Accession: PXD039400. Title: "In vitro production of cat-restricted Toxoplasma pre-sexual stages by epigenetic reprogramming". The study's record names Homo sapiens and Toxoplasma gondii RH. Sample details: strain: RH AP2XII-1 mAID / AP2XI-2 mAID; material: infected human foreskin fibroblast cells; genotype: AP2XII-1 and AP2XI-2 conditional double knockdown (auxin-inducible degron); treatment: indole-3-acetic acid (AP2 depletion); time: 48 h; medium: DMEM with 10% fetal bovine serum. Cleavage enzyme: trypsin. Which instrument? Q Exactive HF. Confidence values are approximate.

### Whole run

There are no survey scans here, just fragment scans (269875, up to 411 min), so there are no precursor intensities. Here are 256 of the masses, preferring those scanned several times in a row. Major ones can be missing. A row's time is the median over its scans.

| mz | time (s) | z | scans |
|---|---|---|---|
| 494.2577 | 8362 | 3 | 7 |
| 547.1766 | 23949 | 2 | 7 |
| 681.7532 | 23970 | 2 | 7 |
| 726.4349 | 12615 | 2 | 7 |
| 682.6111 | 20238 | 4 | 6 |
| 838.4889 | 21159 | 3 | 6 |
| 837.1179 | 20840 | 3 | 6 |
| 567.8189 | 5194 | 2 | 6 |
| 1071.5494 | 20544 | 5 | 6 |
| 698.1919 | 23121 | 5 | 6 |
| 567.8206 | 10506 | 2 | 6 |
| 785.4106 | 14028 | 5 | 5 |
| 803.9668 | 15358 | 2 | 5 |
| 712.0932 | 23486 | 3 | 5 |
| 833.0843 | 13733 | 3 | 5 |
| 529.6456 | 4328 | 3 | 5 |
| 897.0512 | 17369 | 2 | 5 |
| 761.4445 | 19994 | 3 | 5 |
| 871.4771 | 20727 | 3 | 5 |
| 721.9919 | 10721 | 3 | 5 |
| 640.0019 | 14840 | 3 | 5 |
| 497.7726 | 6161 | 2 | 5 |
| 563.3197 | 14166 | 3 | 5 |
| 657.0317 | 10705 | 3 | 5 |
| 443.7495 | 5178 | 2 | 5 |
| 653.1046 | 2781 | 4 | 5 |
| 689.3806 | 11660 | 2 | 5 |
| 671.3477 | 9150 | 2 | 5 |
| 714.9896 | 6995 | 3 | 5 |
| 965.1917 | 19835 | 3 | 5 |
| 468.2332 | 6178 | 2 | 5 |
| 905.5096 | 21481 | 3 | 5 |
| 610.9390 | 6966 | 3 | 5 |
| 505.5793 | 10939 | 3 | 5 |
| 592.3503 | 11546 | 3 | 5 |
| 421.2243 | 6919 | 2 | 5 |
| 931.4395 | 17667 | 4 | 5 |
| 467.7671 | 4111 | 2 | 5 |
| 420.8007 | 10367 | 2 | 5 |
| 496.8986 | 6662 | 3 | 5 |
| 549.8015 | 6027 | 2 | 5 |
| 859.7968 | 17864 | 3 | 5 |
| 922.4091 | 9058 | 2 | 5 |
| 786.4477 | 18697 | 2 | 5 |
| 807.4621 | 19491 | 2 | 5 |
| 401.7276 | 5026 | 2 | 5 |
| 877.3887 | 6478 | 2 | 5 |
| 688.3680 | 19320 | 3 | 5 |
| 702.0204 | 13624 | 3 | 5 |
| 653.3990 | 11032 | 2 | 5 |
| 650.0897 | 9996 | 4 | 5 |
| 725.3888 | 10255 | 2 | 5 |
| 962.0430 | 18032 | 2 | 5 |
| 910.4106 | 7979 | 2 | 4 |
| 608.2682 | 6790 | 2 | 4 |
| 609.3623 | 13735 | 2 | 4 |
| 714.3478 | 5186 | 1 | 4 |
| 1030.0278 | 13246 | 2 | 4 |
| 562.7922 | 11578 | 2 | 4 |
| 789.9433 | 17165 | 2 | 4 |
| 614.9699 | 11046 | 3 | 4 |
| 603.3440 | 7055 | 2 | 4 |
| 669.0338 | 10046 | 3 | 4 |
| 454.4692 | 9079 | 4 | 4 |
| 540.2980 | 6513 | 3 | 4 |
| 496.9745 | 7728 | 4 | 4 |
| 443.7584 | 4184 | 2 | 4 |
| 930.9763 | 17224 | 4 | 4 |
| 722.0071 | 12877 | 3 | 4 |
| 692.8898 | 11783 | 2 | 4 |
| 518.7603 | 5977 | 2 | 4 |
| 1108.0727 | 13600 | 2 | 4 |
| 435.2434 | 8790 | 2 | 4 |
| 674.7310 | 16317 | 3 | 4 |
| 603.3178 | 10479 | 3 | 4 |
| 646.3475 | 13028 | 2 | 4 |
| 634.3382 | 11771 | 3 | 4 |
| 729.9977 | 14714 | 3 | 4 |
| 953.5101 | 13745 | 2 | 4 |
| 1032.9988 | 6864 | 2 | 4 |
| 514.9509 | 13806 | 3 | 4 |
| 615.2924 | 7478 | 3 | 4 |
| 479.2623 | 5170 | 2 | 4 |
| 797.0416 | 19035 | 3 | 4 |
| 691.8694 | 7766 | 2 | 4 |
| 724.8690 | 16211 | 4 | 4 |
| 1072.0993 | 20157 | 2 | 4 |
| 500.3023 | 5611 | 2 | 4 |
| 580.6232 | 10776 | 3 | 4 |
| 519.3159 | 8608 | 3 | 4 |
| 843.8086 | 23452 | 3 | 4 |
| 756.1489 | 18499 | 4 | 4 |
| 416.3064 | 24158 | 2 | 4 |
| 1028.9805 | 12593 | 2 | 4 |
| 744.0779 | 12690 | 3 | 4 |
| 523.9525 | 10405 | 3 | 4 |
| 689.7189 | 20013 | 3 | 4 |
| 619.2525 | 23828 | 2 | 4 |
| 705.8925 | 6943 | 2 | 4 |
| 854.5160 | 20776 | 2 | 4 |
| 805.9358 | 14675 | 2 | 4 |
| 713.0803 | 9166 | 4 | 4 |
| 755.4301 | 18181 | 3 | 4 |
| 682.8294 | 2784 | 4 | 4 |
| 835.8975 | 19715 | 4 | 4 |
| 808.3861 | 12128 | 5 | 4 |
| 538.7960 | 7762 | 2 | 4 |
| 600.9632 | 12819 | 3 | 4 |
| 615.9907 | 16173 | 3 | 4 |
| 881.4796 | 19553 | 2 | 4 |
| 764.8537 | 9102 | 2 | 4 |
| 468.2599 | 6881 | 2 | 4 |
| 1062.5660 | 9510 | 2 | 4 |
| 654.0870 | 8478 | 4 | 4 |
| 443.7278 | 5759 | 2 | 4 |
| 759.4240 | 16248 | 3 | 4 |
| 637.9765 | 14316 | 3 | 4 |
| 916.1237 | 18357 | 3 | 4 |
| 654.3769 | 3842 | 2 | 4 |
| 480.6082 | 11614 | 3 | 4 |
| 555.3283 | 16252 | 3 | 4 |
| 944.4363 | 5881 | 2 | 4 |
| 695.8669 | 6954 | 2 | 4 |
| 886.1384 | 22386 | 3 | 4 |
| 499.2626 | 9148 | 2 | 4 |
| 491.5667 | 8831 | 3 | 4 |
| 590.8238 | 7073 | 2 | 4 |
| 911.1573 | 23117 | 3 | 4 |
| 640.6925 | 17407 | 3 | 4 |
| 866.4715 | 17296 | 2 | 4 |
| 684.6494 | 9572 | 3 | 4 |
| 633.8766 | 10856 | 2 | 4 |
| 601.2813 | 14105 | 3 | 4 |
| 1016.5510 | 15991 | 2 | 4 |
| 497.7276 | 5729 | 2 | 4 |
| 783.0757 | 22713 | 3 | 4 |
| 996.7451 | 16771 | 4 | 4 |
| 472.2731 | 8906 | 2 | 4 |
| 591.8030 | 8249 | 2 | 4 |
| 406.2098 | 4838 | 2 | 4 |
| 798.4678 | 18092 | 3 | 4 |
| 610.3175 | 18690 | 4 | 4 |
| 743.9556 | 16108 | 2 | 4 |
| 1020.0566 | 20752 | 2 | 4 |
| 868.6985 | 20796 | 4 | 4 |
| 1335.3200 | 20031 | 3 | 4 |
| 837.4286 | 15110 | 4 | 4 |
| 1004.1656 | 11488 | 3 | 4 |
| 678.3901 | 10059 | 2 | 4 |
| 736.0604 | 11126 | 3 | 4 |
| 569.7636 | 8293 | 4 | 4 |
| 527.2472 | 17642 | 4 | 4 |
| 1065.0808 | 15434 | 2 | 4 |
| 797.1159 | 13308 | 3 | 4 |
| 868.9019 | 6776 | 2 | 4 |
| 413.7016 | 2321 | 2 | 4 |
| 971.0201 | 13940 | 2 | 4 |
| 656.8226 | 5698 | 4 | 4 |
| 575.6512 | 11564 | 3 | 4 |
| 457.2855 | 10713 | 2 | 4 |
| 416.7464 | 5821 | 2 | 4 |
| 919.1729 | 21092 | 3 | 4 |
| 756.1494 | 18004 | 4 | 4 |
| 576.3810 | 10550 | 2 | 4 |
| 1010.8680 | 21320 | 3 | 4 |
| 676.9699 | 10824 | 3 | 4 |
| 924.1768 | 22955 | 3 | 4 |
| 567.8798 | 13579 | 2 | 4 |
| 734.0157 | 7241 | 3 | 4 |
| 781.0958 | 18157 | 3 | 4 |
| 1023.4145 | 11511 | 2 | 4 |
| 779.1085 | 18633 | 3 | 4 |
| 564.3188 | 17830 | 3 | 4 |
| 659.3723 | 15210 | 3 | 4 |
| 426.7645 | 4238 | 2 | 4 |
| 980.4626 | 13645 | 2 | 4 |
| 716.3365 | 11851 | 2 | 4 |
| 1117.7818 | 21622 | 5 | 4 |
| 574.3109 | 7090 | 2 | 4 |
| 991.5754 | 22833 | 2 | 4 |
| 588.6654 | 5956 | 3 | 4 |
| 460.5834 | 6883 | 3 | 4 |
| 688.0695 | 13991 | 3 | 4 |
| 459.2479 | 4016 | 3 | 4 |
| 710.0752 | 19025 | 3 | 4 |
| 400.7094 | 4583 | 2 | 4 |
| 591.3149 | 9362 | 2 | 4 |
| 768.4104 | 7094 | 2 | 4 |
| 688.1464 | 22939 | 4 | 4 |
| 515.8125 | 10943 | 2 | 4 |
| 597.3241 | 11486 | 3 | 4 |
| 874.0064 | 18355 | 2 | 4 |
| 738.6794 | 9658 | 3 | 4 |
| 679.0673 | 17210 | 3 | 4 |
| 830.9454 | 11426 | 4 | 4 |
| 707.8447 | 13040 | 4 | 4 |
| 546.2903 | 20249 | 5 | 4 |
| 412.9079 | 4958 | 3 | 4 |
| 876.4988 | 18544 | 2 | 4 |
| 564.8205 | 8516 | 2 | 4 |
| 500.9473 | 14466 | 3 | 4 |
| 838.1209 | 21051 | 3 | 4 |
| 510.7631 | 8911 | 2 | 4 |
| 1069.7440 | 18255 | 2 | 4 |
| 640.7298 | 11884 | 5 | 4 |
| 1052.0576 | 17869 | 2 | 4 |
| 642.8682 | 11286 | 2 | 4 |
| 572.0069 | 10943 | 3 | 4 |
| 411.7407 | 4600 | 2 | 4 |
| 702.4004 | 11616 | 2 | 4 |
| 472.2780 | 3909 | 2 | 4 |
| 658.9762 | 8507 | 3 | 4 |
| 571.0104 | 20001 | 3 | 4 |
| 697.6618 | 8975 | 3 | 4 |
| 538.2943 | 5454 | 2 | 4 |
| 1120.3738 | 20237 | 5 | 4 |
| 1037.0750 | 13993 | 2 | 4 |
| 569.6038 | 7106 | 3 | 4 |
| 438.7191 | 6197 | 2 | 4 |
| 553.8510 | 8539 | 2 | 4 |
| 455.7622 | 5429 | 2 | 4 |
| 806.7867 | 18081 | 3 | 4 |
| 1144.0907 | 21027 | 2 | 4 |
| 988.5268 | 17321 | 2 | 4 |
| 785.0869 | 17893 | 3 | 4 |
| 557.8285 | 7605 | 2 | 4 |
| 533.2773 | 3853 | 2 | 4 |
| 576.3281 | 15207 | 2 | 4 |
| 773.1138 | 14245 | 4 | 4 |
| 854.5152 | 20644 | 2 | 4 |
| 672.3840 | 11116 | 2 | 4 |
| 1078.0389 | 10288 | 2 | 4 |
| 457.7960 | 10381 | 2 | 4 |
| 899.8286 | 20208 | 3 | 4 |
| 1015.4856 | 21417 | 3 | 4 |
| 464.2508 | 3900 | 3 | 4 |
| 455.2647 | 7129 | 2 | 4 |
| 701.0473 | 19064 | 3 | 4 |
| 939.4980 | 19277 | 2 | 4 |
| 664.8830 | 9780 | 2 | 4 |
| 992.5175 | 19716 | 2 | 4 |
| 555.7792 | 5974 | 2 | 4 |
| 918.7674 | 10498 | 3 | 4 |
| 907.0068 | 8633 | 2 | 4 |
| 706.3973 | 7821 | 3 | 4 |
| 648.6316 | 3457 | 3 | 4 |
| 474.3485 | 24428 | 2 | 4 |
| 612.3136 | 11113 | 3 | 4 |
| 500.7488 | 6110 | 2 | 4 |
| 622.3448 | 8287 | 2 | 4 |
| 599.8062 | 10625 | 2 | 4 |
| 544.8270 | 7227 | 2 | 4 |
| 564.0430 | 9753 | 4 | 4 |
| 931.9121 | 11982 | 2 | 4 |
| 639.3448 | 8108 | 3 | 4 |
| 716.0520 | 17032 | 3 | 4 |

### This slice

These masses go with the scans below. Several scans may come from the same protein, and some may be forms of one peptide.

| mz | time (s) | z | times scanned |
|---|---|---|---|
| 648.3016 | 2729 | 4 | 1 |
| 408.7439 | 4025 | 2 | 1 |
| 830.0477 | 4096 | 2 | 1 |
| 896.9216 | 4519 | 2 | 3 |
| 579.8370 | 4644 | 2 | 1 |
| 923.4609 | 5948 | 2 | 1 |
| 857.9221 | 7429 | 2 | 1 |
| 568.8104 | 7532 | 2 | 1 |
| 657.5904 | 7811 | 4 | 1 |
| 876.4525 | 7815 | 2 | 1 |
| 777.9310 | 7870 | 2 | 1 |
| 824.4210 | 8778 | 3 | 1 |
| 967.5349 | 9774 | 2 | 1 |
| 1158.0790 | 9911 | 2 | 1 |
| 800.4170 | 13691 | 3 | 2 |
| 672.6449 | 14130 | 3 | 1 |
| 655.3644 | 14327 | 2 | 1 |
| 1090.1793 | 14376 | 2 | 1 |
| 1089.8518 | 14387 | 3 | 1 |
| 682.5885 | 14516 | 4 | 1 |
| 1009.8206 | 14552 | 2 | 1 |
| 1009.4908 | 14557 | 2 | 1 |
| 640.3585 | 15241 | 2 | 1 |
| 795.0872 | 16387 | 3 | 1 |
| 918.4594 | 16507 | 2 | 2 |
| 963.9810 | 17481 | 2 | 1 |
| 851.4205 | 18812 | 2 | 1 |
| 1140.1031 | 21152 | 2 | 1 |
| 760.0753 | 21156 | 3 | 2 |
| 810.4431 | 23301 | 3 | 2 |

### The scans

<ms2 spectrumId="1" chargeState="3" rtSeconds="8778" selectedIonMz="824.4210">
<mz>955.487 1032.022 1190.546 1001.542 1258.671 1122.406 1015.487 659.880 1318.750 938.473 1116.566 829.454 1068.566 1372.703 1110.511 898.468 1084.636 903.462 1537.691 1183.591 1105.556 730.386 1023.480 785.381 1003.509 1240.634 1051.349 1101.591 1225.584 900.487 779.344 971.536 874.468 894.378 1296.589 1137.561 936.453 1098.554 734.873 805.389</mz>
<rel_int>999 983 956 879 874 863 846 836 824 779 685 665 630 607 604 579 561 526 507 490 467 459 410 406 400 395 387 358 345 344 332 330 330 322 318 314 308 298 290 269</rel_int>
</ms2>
Likeliest peptide: RELEEQLGIDTADTAVNAAEVAR [0.90]
Marked peaks: y7 = 730.386, y8 = 829.454, y9 = 900.487, y10 = 1001.542, y11 = 1116.566, b6 = 785.381, b7 = 898.468, b8 = 955.487, b9 = 1068.566, b10 = 1183.591, y11-H2O = 1098.554

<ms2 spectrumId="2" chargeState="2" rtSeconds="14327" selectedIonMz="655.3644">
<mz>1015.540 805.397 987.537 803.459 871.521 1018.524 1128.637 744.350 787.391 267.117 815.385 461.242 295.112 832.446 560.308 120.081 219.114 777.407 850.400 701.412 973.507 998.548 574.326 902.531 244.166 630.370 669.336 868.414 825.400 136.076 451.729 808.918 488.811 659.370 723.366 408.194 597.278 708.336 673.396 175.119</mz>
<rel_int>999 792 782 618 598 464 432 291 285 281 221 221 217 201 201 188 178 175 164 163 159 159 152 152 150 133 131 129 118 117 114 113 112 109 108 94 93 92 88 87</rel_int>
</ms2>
Likeliest peptide: YMLVFVDVVPK [0.98]
Marked peaks: y2 = 244.166, y7 = 803.459, y8 = 902.531, b2 = 295.112, b3 = 408.194, b7 = 868.414, y10-H2O = 1128.637, b7-H2O = 850.400, a2 = 267.117, imm F = 120.081, imm Y = 136.076

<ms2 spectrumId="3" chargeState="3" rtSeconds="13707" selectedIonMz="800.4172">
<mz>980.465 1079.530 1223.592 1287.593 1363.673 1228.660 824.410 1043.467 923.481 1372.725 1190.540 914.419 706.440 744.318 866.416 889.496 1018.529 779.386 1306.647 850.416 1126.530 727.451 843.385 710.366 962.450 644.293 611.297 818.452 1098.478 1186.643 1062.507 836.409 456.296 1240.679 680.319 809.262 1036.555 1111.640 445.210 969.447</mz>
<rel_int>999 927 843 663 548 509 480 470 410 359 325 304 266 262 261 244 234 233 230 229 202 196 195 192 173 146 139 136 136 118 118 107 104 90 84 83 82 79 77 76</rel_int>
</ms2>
Likeliest peptide: LHM(+15.99)AAAVNVIGNLVNSC(+57.02)YLAPR [0.99]
Marked peaks: y4 = 456.296, y6 = 779.386, y7 = 866.416, y8 = 980.465, y9 = 1079.530, y11 = 1306.647, y12 = 1363.673, b6 = 611.297, b7 = 710.366, b8 = 824.410, b9 = 923.481, b10 = 1036.555, y8-H2O = 962.450, y9-NH3 = 1062.507

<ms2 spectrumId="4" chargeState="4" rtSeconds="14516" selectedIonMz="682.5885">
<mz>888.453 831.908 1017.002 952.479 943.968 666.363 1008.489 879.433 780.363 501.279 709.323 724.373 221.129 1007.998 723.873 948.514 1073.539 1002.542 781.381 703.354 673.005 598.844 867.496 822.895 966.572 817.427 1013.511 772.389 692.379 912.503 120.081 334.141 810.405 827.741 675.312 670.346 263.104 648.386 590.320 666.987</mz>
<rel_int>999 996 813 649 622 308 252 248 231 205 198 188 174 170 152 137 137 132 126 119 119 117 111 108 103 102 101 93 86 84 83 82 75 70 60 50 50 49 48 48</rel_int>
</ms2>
Likeliest peptide: TFFDALEQLTDDKSDDRLTGANVR [0.90]
Marked peaks: y9^2 = 501.279, y12^2 = 666.363, y13^2 = 723.873, y14^2 = 781.381, y15^2 = 831.908, y16^2 = 888.453, y17^2 = 952.479, y18^2 = 1017.002, y19^2 = 1073.539, y14-H2O^2 = 772.389, y15-H2O^2 = 822.895, y16-H2O^2 = 879.433, y17-NH3^2 = 943.968, y18-H2O^2 = 1007.998, y18-NH3^2 = 1008.489, a2 = 221.129, int(FD) = 263.104, int(FDA) = 334.141, imm F = 120.081, y13^2 iso1 = 724.373

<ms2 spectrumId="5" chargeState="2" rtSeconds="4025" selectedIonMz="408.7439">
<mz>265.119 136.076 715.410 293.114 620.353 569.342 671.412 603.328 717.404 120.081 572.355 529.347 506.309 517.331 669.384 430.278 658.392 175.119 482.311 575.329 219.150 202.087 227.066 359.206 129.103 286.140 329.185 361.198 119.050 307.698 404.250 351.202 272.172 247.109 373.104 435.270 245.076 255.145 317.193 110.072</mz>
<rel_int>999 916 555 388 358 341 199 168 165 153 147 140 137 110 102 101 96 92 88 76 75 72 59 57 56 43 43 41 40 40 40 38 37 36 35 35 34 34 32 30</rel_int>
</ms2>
Likeliest peptide: VPNALFR [0.90]
Marked peaks: y1 = 175.119, y3 = 435.270, y4 = 506.309, y5 = 620.353, y6 = 717.404, y6^2 = 359.206, y5-NH3 = 603.328, imm F = 120.081

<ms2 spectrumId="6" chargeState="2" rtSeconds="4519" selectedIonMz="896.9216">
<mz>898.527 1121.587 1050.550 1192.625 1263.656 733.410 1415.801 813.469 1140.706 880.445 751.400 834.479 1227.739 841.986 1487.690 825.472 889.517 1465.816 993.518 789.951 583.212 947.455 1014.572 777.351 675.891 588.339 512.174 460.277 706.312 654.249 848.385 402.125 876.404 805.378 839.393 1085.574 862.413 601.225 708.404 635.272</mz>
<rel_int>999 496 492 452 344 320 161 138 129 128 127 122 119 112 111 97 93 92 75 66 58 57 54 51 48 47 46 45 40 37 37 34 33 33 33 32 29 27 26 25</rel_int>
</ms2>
Likeliest peptide: GGDGDQAAAGLEYQDVVK [0.99]
Marked peaks: y4 = 460.277, y5 = 588.339, y6 = 751.400, y7 = 880.445, y8 = 993.518, y9 = 1050.550, y10 = 1121.587, y11 = 1192.625, y12 = 1263.656, b5 = 402.125, b7 = 601.225, b6-H2O = 512.174, b7-H2O = 583.212, b8-H2O = 654.249

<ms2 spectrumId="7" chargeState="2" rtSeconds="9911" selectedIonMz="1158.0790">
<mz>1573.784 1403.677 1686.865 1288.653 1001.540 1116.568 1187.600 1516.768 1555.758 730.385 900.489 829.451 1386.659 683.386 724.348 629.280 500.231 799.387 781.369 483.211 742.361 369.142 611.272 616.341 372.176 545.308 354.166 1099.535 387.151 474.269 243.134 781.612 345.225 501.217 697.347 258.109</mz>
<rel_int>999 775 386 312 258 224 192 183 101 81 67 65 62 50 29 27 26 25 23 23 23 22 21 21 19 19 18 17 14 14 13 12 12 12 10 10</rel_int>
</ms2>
Compared with scan 1, this peptide measures about 156.10 Da lighter. The peaks in common include scan 1's y7, y8, y9, y10 and y11. Shifted by that mass: that scan's b6 to 629.280 (b5 here), b7 to 742.361 (b6 here), b8 to 799.387 (b7 here).
Likeliest peptide: ELEEQLGIDTADTAVNAAEVAR [0.99]
Marked peaks: y3 = 345.225, y4 = 474.269, y5 = 545.308, y6 = 616.341, y7 = 730.385, y8 = 829.451, y9 = 900.489, y10 = 1001.540, y11 = 1116.568, y12 = 1187.600, y13 = 1288.653, y14 = 1403.677, y15 = 1516.768, y16 = 1573.784, y17 = 1686.865, b2 = 243.134, b3 = 372.176, b4 = 501.217, b5 = 629.280, b6 = 742.361, b7 = 799.387, y11-NH3 = 1099.535, y14-NH3 = 1386.659, y16-H2O = 1555.758, b3-H2O = 354.166, b4-H2O = 483.211, b5-H2O = 611.272, b6-H2O = 724.348, b7-H2O = 781.369, int(EQ) = 258.109, int(EEQ-H2O) = 369.142, int(EEQ) = 387.151

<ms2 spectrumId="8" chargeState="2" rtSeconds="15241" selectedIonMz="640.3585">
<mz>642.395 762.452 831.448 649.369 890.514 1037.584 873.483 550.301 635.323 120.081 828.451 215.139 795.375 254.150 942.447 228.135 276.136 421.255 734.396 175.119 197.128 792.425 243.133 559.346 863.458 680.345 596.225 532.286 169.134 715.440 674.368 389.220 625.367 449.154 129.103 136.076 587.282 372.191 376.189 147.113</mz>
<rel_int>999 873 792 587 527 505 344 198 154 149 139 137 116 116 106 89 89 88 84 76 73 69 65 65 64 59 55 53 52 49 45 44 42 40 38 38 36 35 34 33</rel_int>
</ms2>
Likeliest peptide: ELFQLVEFVR [0.99]
Marked peaks: y1 = 175.119, y3 = 421.255, y4 = 550.301, y5 = 649.369, y6 = 762.452, y7 = 890.514, y8 = 1037.584, b2 = 243.133, y4-H2O = 532.286, y7-NH3 = 873.483, b3-H2O = 372.191, a2 = 215.139, int(FQ) = 276.136, int(VEF) = 376.189, int(LFQ) = 389.220, imm F = 120.081

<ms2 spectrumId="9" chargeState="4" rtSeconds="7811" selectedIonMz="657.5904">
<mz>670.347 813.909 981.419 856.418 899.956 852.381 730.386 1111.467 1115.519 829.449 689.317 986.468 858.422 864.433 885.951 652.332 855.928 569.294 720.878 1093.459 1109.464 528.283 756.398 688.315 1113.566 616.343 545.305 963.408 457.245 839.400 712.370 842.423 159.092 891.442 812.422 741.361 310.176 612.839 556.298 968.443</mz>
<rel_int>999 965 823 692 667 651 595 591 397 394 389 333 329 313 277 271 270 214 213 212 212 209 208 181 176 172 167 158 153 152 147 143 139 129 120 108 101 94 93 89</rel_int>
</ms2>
Compared with scan 7, this peptide measures about 312.19 Da heavier. Shared peaks include that scan's y5, y6, y7 and y8.
Likeliest peptide: RRELEEQLGIDTADTAVNAAEVAR [0.90]
Marked peaks: y5 = 545.305, y6 = 616.343, y7 = 730.386, y8 = 829.449, b9^2 = 556.298, b10^2 = 612.839, b11^2 = 670.347, b12^2 = 720.878, b13^2 = 756.398, b14^2 = 813.909, b15^2 = 864.433, b16^2 = 899.956, y4-NH3 = 457.245, y5-NH3 = 528.283, y7-H2O = 712.370, y8-NH3 = 812.422, b15-NH3^2 = 855.928, b16-NH3^2 = 891.442

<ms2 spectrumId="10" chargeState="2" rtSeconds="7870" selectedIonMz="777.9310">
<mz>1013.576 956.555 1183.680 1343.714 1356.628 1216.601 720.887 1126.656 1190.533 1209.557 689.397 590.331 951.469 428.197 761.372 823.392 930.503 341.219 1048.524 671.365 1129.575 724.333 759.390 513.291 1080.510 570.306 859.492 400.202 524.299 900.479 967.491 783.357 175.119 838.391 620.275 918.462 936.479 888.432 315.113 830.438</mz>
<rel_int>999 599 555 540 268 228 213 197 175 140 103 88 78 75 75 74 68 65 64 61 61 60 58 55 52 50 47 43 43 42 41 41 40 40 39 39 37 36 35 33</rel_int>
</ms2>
Likeliest peptide: LPC(+57.02)GLGPGLVTGASVR selected as M+1 [0.99]
Marked peaks: y1 = 175.119, y6 = 590.331, y7 = 689.397, y10 = 956.555, y11 = 1013.576, y12 = 1126.656, y13 = 1183.680, y14 = 1343.714, y15^2 = 720.887, b4 = 428.197, a4 = 400.202, int(PC(+57.02)G) = 315.113

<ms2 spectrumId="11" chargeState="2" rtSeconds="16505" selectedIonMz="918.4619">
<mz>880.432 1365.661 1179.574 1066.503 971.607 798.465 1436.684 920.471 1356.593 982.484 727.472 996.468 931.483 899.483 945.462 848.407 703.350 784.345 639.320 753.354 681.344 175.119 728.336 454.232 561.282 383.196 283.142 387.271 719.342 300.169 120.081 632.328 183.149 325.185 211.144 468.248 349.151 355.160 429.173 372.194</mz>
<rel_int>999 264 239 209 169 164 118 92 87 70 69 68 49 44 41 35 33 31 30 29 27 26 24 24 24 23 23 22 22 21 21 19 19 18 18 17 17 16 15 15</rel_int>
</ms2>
Likeliest peptide: QATVAWLADPQAFFDR [0.90]
Marked peaks: y1 = 175.119, y7 = 880.432, y9 = 1066.503, y10 = 1179.574, y11 = 1365.661, y12 = 1436.684, b3-H2O = 283.142, b4-NH3 = 383.196, b5-NH3 = 454.232, b6-H2O = 639.320, int(WL) = 300.169, imm F = 120.081

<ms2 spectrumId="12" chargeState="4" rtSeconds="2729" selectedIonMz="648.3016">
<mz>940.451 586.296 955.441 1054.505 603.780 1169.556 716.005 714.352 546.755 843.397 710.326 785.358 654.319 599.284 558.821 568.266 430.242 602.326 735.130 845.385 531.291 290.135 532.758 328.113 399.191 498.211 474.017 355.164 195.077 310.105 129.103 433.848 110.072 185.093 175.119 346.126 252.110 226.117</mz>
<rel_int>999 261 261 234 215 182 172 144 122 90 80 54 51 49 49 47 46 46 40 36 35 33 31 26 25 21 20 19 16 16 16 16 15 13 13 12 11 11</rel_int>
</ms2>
Likeliest peptide: ETDVAETRPAAEEHNPEQPGQER [0.90]
Marked peaks: y1 = 175.119, y5 = 586.296, y6 = 714.352, y7 = 843.397, y8 = 940.451, y19^3 = 716.005, b3 = 346.126, b3-H2O = 328.113, int(QP) = 226.117, int(HN) = 252.110, int(PEQ) = 355.164, imm H = 110.072

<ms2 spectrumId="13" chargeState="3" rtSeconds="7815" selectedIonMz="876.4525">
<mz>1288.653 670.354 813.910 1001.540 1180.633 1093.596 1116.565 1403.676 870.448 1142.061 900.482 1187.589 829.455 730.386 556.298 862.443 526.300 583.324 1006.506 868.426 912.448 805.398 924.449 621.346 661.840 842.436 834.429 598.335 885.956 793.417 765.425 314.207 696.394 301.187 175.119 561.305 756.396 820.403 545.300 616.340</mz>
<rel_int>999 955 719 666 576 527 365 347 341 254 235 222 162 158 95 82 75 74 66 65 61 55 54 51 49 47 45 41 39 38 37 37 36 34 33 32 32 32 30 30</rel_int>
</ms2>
Same neutral mass as scan 9, in a different charge state and at about the same time. The peaks in common include scan 9's b9^2, b11^2, b13^2, b14^2, y5, y6, y7 and y8.
Likeliest peptide: RRELEEQLGIDTADTAVNAAEVAR [0.99]
Marked peaks: y1 = 175.119, y5 = 545.300, y6 = 616.340, y7 = 730.386, y8 = 829.455, y9 = 900.482, y10 = 1001.540, y11 = 1116.565, y12 = 1187.589, y13 = 1288.653, y14 = 1403.676, b9^2 = 556.298, b11^2 = 670.354, b13^2 = 756.396, b14^2 = 813.910, b18^2 = 1006.506, b21^2 = 1142.061, y6-H2O = 598.335, b7-NH3 = 924.449, b11-NH3^2 = 661.840, b14-NH3^2 = 805.398, precursor-H2O^3 = 870.448

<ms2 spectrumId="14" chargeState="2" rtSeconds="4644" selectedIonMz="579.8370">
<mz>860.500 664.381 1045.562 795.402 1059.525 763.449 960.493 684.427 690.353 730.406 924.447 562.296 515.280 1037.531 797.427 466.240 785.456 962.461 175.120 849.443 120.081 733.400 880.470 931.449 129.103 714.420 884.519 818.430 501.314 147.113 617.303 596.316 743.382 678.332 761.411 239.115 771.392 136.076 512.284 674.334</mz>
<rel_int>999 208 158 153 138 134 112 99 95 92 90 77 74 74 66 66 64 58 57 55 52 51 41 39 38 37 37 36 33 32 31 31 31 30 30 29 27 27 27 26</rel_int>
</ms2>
Likeliest peptide: LGQPVYVNIR [0.99]
Marked peaks: y1 = 175.120, y4 = 501.314, y5 = 664.381, y6 = 763.449, y7 = 860.500, imm Y = 136.076

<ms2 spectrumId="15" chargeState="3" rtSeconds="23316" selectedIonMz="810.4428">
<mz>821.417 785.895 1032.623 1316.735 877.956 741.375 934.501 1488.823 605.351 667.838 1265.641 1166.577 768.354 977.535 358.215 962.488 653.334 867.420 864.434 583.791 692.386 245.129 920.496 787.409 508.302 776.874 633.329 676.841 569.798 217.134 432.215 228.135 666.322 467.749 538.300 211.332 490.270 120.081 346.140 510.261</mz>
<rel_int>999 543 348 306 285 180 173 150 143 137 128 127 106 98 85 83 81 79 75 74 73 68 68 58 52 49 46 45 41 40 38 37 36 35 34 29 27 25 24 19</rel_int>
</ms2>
Likeliest peptide: LHHSLGM(+15.99)AVGFVSFAALLPFLVS [0.90]
Marked peaks: b8^2 = 432.215, b9 = 962.488, b10^2 = 510.261, b11 = 1166.577, b11^2 = 583.791, b12 = 1265.641, b12^2 = 633.329, b13^2 = 676.841, b15^2 = 785.895, b16^2 = 821.417, b17^2 = 877.956, b18^2 = 934.501, b13-H2O^2 = 667.838, b14-H2O^2 = 741.375, int(PF-CO) = 217.134, int(AVG) = 228.135, int(PF) = 245.129, int(LPF) = 358.215, imm F = 120.081

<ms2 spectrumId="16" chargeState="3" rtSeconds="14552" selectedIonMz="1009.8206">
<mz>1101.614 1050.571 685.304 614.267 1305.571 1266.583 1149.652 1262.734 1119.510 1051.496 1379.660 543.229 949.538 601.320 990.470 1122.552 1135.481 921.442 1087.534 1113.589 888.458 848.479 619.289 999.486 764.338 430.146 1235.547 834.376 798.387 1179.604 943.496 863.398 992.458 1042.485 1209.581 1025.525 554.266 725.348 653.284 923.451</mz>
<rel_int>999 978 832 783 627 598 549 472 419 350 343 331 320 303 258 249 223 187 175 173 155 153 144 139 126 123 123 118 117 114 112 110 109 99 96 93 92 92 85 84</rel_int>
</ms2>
Likeliest peptide: AAGPAWWNAPYFGDTELGPHTSVPDELK selected as M+1 [0.85]
Marked peaks: y5 = 601.320, y8 = 888.458, y9 = 1025.525, y10 = 1122.552, y11 = 1179.604, y17^2 = 921.442, y19^2 = 1051.496, b6 = 554.266, y19-H2O^2 = 1042.485

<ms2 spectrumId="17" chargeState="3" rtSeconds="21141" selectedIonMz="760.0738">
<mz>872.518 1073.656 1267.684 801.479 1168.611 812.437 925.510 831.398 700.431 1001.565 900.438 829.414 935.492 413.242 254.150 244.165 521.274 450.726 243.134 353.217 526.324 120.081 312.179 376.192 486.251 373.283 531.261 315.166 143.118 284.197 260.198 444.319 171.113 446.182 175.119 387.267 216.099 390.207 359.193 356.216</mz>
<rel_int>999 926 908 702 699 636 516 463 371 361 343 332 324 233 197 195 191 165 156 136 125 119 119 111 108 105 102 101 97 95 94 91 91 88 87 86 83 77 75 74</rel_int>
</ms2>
Likeliest peptide: AVLELFDFVENEATQQALLK [0.99]
Marked peaks: y2 = 260.198, y3 = 373.283, y4 = 444.319, y6 = 700.431, y7 = 801.479, y8 = 872.518, y9 = 1001.565, b2 = 171.113, b3 = 284.197, b4 = 413.242, b5 = 526.324, b8 = 935.492, a2 = 143.118, int(LEL) = 356.216, imm F = 120.081

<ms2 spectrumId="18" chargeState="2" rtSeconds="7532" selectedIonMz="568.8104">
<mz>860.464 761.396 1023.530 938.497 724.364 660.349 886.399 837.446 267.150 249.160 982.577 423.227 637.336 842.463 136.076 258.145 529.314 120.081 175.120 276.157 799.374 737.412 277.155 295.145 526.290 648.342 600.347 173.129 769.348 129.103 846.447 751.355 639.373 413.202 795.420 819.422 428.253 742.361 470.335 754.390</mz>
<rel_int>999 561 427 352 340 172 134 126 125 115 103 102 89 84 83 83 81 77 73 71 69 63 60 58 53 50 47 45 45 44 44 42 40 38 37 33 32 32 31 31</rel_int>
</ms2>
Likeliest peptide: IYVTGEWLR [0.99]
Marked peaks: y1 = 175.120, y5 = 660.349, y6 = 761.396, y7 = 860.464, y8 = 1023.530, b2 = 277.155, y7-H2O = 842.463, a2 = 249.160, int(VTG) = 258.145, imm Y = 136.076

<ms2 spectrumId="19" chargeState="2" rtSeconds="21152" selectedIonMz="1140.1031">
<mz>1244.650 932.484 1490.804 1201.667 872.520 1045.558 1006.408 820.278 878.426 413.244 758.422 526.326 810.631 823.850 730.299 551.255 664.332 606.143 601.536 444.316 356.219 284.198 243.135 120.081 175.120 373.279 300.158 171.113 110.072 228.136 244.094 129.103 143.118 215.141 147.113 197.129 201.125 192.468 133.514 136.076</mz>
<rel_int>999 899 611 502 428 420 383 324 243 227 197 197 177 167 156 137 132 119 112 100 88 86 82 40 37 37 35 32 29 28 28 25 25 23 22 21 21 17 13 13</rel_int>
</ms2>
Likeliest peptide: AVLELFDFVENEATQQALLK selected as M+1 [0.99]
Marked peaks: y1 = 147.113, y3 = 373.279, y4 = 444.316, y8 = 872.520, y11 = 1244.650, y13 = 1490.804, b2 = 171.113, b3 = 284.198, b4 = 413.244, b5 = 526.326, y1-H2O = 129.103, y18-H2O^2 = 1045.558, a2 = 143.118, int(LE-CO) = 215.141, int(LE) = 243.135, int(EN) = 244.094, int(LEL) = 356.219, imm F = 120.081

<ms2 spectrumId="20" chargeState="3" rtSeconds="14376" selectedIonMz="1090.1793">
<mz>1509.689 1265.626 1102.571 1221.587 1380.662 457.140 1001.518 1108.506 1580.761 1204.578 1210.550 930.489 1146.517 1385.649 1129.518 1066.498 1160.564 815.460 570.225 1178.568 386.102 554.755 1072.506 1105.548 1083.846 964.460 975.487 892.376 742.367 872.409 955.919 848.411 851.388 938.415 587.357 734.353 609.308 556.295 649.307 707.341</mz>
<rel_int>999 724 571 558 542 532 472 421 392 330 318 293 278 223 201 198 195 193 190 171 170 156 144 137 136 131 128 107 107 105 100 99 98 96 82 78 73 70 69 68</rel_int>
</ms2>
Likeliest peptide: QEPPRDDAAGALYTTTAEDYTADEVAELVR selected as M+1 [0.90]
Marked peaks: y5 = 587.357, y7 = 815.460, y8 = 930.489, y9 = 1001.518, y10 = 1102.571, y11 = 1265.626, y12 = 1380.662, y13 = 1509.689, y14 = 1580.761, b11 = 1108.506, b11^2 = 554.755, b12 = 1221.587, b8-NH3 = 892.376, b12-NH3 = 1204.578, b14-H2O^2 = 734.353, precursor-H2O^3 = 1083.846

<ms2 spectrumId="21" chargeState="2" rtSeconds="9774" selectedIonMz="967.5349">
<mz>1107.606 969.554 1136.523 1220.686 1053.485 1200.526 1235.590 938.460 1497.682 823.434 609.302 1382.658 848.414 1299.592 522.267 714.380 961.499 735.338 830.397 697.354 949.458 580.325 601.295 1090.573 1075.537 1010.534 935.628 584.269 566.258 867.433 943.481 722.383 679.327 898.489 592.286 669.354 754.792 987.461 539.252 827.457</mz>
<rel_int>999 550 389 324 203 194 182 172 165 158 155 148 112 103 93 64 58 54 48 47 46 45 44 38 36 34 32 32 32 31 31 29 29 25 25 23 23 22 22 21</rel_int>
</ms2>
Likeliest peptide: LSGQTNIIPSYSATQILK [0.60]
Marked peaks: y9 = 1010.534, y10 = 1107.606, y11 = 1220.686, b6 = 601.295, b7 = 714.380, b8 = 827.457, y10-NH3 = 1090.573, b6-NH3 = 584.269, b7-NH3 = 697.354

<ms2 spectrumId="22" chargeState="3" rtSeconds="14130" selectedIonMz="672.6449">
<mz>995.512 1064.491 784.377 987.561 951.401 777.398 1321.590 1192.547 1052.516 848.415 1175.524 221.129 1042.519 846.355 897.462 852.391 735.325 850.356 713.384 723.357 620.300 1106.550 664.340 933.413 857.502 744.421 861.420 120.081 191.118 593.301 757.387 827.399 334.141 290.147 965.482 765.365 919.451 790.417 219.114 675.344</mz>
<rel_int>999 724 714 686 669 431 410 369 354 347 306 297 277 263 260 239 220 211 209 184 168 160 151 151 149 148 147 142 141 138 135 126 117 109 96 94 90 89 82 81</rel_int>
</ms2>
Likeliest peptide: TFFDALEQLTDDKSDDR [0.99]
Marked peaks: y2 = 290.147, y5 = 620.300, y6 = 735.325, y7 = 850.356, y8 = 951.401, y9 = 1064.491, y10 = 1192.547, y11 = 1321.590, y10-NH3 = 1175.524, a2 = 221.129, int(FDA) = 334.141, imm F = 120.081

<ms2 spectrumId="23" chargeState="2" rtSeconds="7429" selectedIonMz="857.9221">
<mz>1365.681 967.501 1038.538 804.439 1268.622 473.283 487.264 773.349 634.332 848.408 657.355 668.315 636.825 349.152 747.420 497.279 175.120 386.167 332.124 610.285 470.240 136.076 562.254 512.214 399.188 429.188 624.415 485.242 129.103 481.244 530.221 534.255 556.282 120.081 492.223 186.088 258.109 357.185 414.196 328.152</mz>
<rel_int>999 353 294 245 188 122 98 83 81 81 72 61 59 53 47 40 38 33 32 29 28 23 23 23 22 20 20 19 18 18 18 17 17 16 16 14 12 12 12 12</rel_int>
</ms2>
Likeliest peptide: QGYPTEAYGLFPSQR selected as M+1 [0.99]
Marked peaks: y1 = 175.120, y4 = 487.264, y5 = 634.332, y6 = 747.420, y7 = 804.439, y8 = 967.501, y9 = 1038.538, y11 = 1268.622, y12 = 1365.681, b2 = 186.088, b3 = 349.152, y4-NH3 = 470.240, b3-NH3 = 332.124, b5-NH3 = 530.221, precursor-H2O^2 = 848.408, int(PTE) = 328.152, int(PTEA) = 399.188, int(YGLF) = 481.244, int(PTEAY) = 562.254, imm F = 120.081, imm Y = 136.076

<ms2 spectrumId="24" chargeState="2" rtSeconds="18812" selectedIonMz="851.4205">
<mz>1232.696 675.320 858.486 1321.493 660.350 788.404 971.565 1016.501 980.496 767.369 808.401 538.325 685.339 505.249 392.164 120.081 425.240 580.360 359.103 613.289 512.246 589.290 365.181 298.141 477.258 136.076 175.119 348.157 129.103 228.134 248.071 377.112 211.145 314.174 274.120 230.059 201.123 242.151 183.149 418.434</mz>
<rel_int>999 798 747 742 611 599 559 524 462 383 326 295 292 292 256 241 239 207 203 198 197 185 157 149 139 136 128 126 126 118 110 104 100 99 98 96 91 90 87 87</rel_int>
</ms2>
Likeliest peptide: C(+57.02)SEPLVDLIYFW(+31.99)K [0.85]
Marked peaks: y2 = 365.181, y3 = 512.246, y4 = 675.320, y5 = 788.404, y7 = 1016.501, b2 = 248.071, b3 = 377.112, y1-H2O = 129.103, y2-NH3 = 348.157, b2-H2O = 230.059, b3-H2O = 359.103, int(PLVD) = 425.240, int(PLVDL) = 538.325, imm F = 120.081, imm Y = 136.076

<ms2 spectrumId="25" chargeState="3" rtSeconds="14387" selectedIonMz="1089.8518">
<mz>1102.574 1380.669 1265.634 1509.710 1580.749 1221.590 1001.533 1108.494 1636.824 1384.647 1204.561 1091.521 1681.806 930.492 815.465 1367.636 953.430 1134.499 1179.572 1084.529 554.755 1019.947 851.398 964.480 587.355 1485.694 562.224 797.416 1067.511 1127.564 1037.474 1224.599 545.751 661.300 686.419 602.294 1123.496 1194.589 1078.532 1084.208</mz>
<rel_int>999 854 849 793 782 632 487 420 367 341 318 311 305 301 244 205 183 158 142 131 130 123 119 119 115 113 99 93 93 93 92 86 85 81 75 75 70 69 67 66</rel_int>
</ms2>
Likeliest peptide: QEPPRDDAAGALYTTTAEDYTADEVAELVR [0.99]
Marked peaks: y5 = 587.355, y6 = 686.419, y7 = 815.465, y8 = 930.492, y9 = 1001.533, y10 = 1102.574, y11 = 1265.634, y12 = 1380.669, y13 = 1509.710, y14 = 1580.749, y15 = 1681.806, b10 = 1037.474, b11 = 1108.494, b11^2 = 554.755, b12 = 1221.590, b13 = 1384.647, b14 = 1485.694, b11-H2O^2 = 545.751, b12-NH3 = 1204.561, b12-H2O^2 = 602.294, b13-NH3 = 1367.636

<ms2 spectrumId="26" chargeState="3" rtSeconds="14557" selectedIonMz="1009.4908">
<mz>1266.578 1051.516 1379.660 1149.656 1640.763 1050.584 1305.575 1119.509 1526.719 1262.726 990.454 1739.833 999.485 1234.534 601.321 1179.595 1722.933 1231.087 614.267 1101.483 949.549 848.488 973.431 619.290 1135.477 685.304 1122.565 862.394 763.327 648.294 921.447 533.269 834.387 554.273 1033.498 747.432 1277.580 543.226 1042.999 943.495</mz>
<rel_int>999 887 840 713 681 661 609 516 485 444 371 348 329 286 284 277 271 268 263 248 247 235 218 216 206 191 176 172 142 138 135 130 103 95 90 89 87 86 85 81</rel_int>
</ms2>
Likeliest peptide: AAGPAWWNAPYFGDTELGPHTSVPDELK [0.60]
Marked peaks: y5 = 601.321, y10 = 1122.565, y11 = 1179.595, y17^2 = 921.447, y19^2 = 1051.516, b6 = 554.273, y19-NH3^2 = 1042.999

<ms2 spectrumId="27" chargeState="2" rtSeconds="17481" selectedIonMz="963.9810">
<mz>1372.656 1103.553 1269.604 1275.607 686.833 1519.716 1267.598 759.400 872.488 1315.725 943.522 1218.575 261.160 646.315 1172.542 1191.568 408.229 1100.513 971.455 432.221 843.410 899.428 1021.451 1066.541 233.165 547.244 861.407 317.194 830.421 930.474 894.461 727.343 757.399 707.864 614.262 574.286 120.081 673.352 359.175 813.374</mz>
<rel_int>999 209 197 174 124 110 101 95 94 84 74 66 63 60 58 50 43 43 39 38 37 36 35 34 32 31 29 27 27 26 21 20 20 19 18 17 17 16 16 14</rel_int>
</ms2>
Likeliest peptide: FLFFPGDC(+57.02)ALLVDDAAR [0.99]
Marked peaks: y3 = 317.194, y4 = 432.221, y5 = 547.244, y6 = 646.315, y7 = 759.400, y8 = 872.488, y9 = 943.522, y10 = 1103.553, y11 = 1218.575, y12 = 1275.607, y13 = 1372.656, y13^2 = 686.833, y14 = 1519.716, b2 = 261.160, b3 = 408.229, a2 = 233.165, int(PGDC(+57.02)AL) = 614.262, imm F = 120.081

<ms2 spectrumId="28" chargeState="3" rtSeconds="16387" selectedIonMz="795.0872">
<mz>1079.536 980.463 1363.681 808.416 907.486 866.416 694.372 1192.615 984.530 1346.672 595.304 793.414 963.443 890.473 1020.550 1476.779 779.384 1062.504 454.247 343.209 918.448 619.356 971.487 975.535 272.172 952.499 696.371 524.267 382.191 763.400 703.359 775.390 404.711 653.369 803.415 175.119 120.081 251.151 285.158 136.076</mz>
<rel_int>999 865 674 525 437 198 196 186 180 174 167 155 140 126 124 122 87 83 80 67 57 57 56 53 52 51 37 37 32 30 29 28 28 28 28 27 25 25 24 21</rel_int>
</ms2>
Against scan 3, this peptide measures about 15.99 Da lighter. The peaks in common include that scan's y6, y7, y8, y9 and y12. Moved by the same mass: scan 3's b6 to 595.304, b7 to 694.372, b8 to 808.416, b9 to 907.486.
Likeliest peptide: LHMAAAVNVIGNLVNSC(+57.02)YLAPR [0.99]
Marked peaks: y1 = 175.119, y2 = 272.172, y3 = 343.209, y5 = 619.356, y6 = 779.384, y7 = 866.416, y8 = 980.463, y9 = 1079.536, y10 = 1192.615, y12 = 1363.681, y13 = 1476.779, b2 = 251.151, b3 = 382.191, b5 = 524.267, b6 = 595.304, b7 = 694.372, b8 = 808.416, b8^2 = 404.711, b9 = 907.486, b9^2 = 454.247, y8-NH3 = 963.443, y9-NH3 = 1062.504, int(AVN) = 285.158, imm Y = 136.076

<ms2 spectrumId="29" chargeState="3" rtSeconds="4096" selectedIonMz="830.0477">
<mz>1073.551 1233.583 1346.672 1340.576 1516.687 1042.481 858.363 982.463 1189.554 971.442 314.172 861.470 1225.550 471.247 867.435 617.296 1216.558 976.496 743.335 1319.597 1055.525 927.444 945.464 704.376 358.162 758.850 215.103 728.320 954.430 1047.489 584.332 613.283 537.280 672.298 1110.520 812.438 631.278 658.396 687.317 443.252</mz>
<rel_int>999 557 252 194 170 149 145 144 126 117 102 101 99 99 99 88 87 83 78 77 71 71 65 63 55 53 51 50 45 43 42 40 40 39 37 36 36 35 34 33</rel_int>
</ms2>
Likeliest peptide: SATVNQGEGQPTEFAIDATDDGHK [0.90]
Marked peaks: y6 = 672.298, y7 = 743.335, y8 = 858.363, y9 = 971.442, y10 = 1042.481, y11 = 1189.554, y14 = 1516.687, y14^2 = 758.850, b10-H2O = 954.430
Apparently also in the isolation window: DVVIC(+57.02)PDASLEDAKK, charge 2, m/z 830.42; its peaks: b2 = 215.103, b3 = 314.172, y8 = 861.470, y9 = 976.496, y10 = 1073.551, y11 = 1233.583, y12 = 1346.672

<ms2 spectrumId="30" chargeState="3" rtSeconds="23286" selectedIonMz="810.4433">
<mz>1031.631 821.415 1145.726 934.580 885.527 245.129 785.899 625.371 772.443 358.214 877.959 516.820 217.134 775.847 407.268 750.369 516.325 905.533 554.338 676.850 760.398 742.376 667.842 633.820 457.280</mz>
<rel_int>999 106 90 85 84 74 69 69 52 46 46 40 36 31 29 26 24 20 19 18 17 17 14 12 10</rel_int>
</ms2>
Same precursor as scan 15. Recurring here: that scan's b13^2, b15^2, b16^2 and b17^2.
Likeliest peptide: LHHSLGM(+15.99)AVGFVSFAALLPFLVS [0.60]
Marked peaks: b13^2 = 676.850, b14^2 = 750.369, b15^2 = 785.899, b16^2 = 821.415, b17^2 = 877.959, b13-H2O^2 = 667.842
Apparently also in the isolation window: VEPFLPPLVFAFLK, charge 2, m/z 808.98; its peaks: y3 = 407.268, y5 = 625.371, y8 = 934.580, y9 = 1031.631

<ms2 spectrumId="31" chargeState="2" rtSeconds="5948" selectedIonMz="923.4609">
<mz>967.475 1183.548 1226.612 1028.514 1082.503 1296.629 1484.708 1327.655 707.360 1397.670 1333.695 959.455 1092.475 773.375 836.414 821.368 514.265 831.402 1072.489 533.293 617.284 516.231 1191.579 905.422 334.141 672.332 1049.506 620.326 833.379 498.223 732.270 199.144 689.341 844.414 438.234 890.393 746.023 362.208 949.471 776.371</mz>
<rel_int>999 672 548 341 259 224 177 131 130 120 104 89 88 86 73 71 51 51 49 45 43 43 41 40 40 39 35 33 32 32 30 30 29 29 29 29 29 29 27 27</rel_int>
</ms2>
Likeliest peptide: VVYSTITDPYSSSLADK [0.99]
Marked peaks: y5 = 533.293, y6 = 620.326, y7 = 707.360, y9 = 967.475, y10 = 1082.503, y11 = 1183.548, y12 = 1296.629, y13 = 1397.670, y14 = 1484.708, b2 = 199.144, b3 = 362.208, y7-H2O = 689.341, y9-H2O = 949.471

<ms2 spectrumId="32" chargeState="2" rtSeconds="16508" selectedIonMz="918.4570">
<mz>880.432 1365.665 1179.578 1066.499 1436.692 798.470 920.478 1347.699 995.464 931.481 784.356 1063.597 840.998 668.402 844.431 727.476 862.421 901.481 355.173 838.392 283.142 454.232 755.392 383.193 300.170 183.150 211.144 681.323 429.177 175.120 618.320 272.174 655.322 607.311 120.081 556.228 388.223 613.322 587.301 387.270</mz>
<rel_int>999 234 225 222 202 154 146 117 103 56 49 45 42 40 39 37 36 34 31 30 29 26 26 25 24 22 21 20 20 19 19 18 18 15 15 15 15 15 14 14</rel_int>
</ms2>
The same precursor as scan 11 and at about the same time. Recurring here: that scan's y1, y7, y9, y10, y11 and y12.
Likeliest peptide: QATVAWLADPQAFFDR [0.99]
Marked peaks: y1 = 175.120, y5 = 655.322, y7 = 880.432, y8 = 995.464, y9 = 1066.499, y10 = 1179.578, y11 = 1365.665, y12 = 1436.692, y7-H2O = 862.421, b3-H2O = 283.142, b4-NH3 = 383.193, b5-NH3 = 454.232, int(WL-CO) = 272.174, int(WL) = 300.170, imm F = 120.081

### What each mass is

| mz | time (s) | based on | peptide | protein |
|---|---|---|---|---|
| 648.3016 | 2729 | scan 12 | ETDVAETRPAAEEHNPEQPGQER | Uncharacterized protein (A0A7J6JYQ2) |
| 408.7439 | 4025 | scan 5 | VPNALFR | Transmembrane protein (A0A7J6K519) |
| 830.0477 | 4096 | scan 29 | SATVNQGEGQPTEFAIDATDDGHK | Transmembrane protein (A0A7J6K519) |
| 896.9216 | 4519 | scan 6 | GGDGDQAAAGLEYQDVVK | Putative transmembrane protein (B9PXW3) |
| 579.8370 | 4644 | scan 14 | LGQPVYVNIR | Uncharacterized protein (A0A7J6JYQ2) |
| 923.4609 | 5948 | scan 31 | VVYSTITDPYSSSLADK | Transmembrane protein (A0A7J6K519) |
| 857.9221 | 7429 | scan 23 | QGYPTEAYGLFPSQR selected as M+1 | Uncharacterized protein (A0A7J6JYQ2) |
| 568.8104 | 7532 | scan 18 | IYVTGEWLR | Uncharacterized protein (A0A7J6JYQ2) |
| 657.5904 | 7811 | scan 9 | RRELEEQLGIDTADTAVNAAEVAR | Putative transmembrane protein (B9PXW3) |
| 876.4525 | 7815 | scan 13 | RRELEEQLGIDTADTAVNAAEVAR | Putative transmembrane protein (B9PXW3) |
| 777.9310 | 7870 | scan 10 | LPC(+57.02)GLGPGLVTGASVR selected as M+1 | Uncharacterized protein (A0A7J6JYQ2) |
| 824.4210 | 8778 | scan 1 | RELEEQLGIDTADTAVNAAEVAR | Putative transmembrane protein (B9PXW3) |
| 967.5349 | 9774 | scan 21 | LSGQTNIIPSYSATQILK (uncertain) | Transmembrane protein (A0A7J6K519), if the peptide is right |
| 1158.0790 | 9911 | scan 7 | ELEEQLGIDTADTAVNAAEVAR | Putative transmembrane protein (B9PXW3) |
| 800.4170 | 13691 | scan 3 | LHM(+15.99)AAAVNVIGNLVNSC(+57.02)YLAPR | Putative transmembrane protein (B9PXW3) |
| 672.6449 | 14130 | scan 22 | TFFDALEQLTDDKSDDR | Transmembrane protein (A0A7J6K519) |
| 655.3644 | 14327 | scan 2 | YMLVFVDVVPK | Transmembrane protein (A0A7J6K519) |
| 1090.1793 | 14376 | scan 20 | QEPPRDDAAGALYTTTAEDYTADEVAELVR selected as M+1 | Uncharacterized protein (A0A7J6JYQ2) |
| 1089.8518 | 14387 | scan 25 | QEPPRDDAAGALYTTTAEDYTADEVAELVR | Uncharacterized protein (A0A7J6JYQ2) |
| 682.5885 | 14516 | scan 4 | TFFDALEQLTDDKSDDRLTGANVR | Transmembrane protein (A0A7J6K519) |
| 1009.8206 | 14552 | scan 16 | AAGPAWWNAPYFGDTELGPHTSVPDELK selected as M+1 | Uncharacterized protein (A0A7J6JYQ2) |
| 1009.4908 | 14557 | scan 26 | AAGPAWWNAPYFGDTELGPHTSVPDELK (uncertain) | Uncharacterized protein (A0A7J6JYQ2), if the peptide is right |
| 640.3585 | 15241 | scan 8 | ELFQLVEFVR | Uncharacterized protein (A0A7J6JYQ2) |
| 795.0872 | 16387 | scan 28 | LHMAAAVNVIGNLVNSC(+57.02)YLAPR | Putative transmembrane protein (B9PXW3) |
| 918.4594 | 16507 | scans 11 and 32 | QATVAWLADPQAFFDR | Uncharacterized protein (A0A7J6JYQ2) |
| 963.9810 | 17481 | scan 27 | FLFFPGDC(+57.02)ALLVDDAAR | Uncharacterized protein (A0A7J6JYQ2) |
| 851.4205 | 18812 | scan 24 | C(+57.02)SEPLVDLIYFW(+31.99)K | LMCD1 |
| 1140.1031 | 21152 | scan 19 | AVLELFDFVENEATQQALLK selected as M+1 | Transmembrane protein (A0A7J6K519) |
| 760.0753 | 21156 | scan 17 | AVLELFDFVENEATQQALLK | Transmembrane protein (A0A7J6K519) |
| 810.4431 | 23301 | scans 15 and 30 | LHHSLGM(+15.99)AVGFVSFAALLPFLVS | Putative transmembrane protein (B9PXW3) |

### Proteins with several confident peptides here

- Scans 1, 3, 6, 7, 9, 13, 15 and 28: 6 peptides of Putative transmembrane protein (BN1205_038860, B9PXW3, Toxoplasma gondii). These scans cover residues 118-139, 147-170, 175-192 and 196-218 of its 218 residues. Scan 30 may belong here too.
- Scans 2, 4, 5, 17, 19, 22, 29 and 31: 7 peptides of Transmembrane protein (TGRH88_077210, A0A7J6K519, Toxoplasma gondii). These scans cover residues 182-205, 528-551, 693-712, 964-980, 996-1002 and 1111-1121 of its 1476 residues. Scan 21 may belong here too.
- Scans 8, 10, 11, 12, 14, 16, 18, 20, 23, 25, 27 and 32: 10 peptides of Uncharacterized protein (TGRH88_042380, A0A7J6JYQ2, Toxoplasma gondii). These scans cover residues 260-283, 368-377, 588-615, 723-745, 803-818, 951-960, 1021-1036, 1077-1106 and 1121-1137 of its 1285 residues. Scan 26 may belong here too.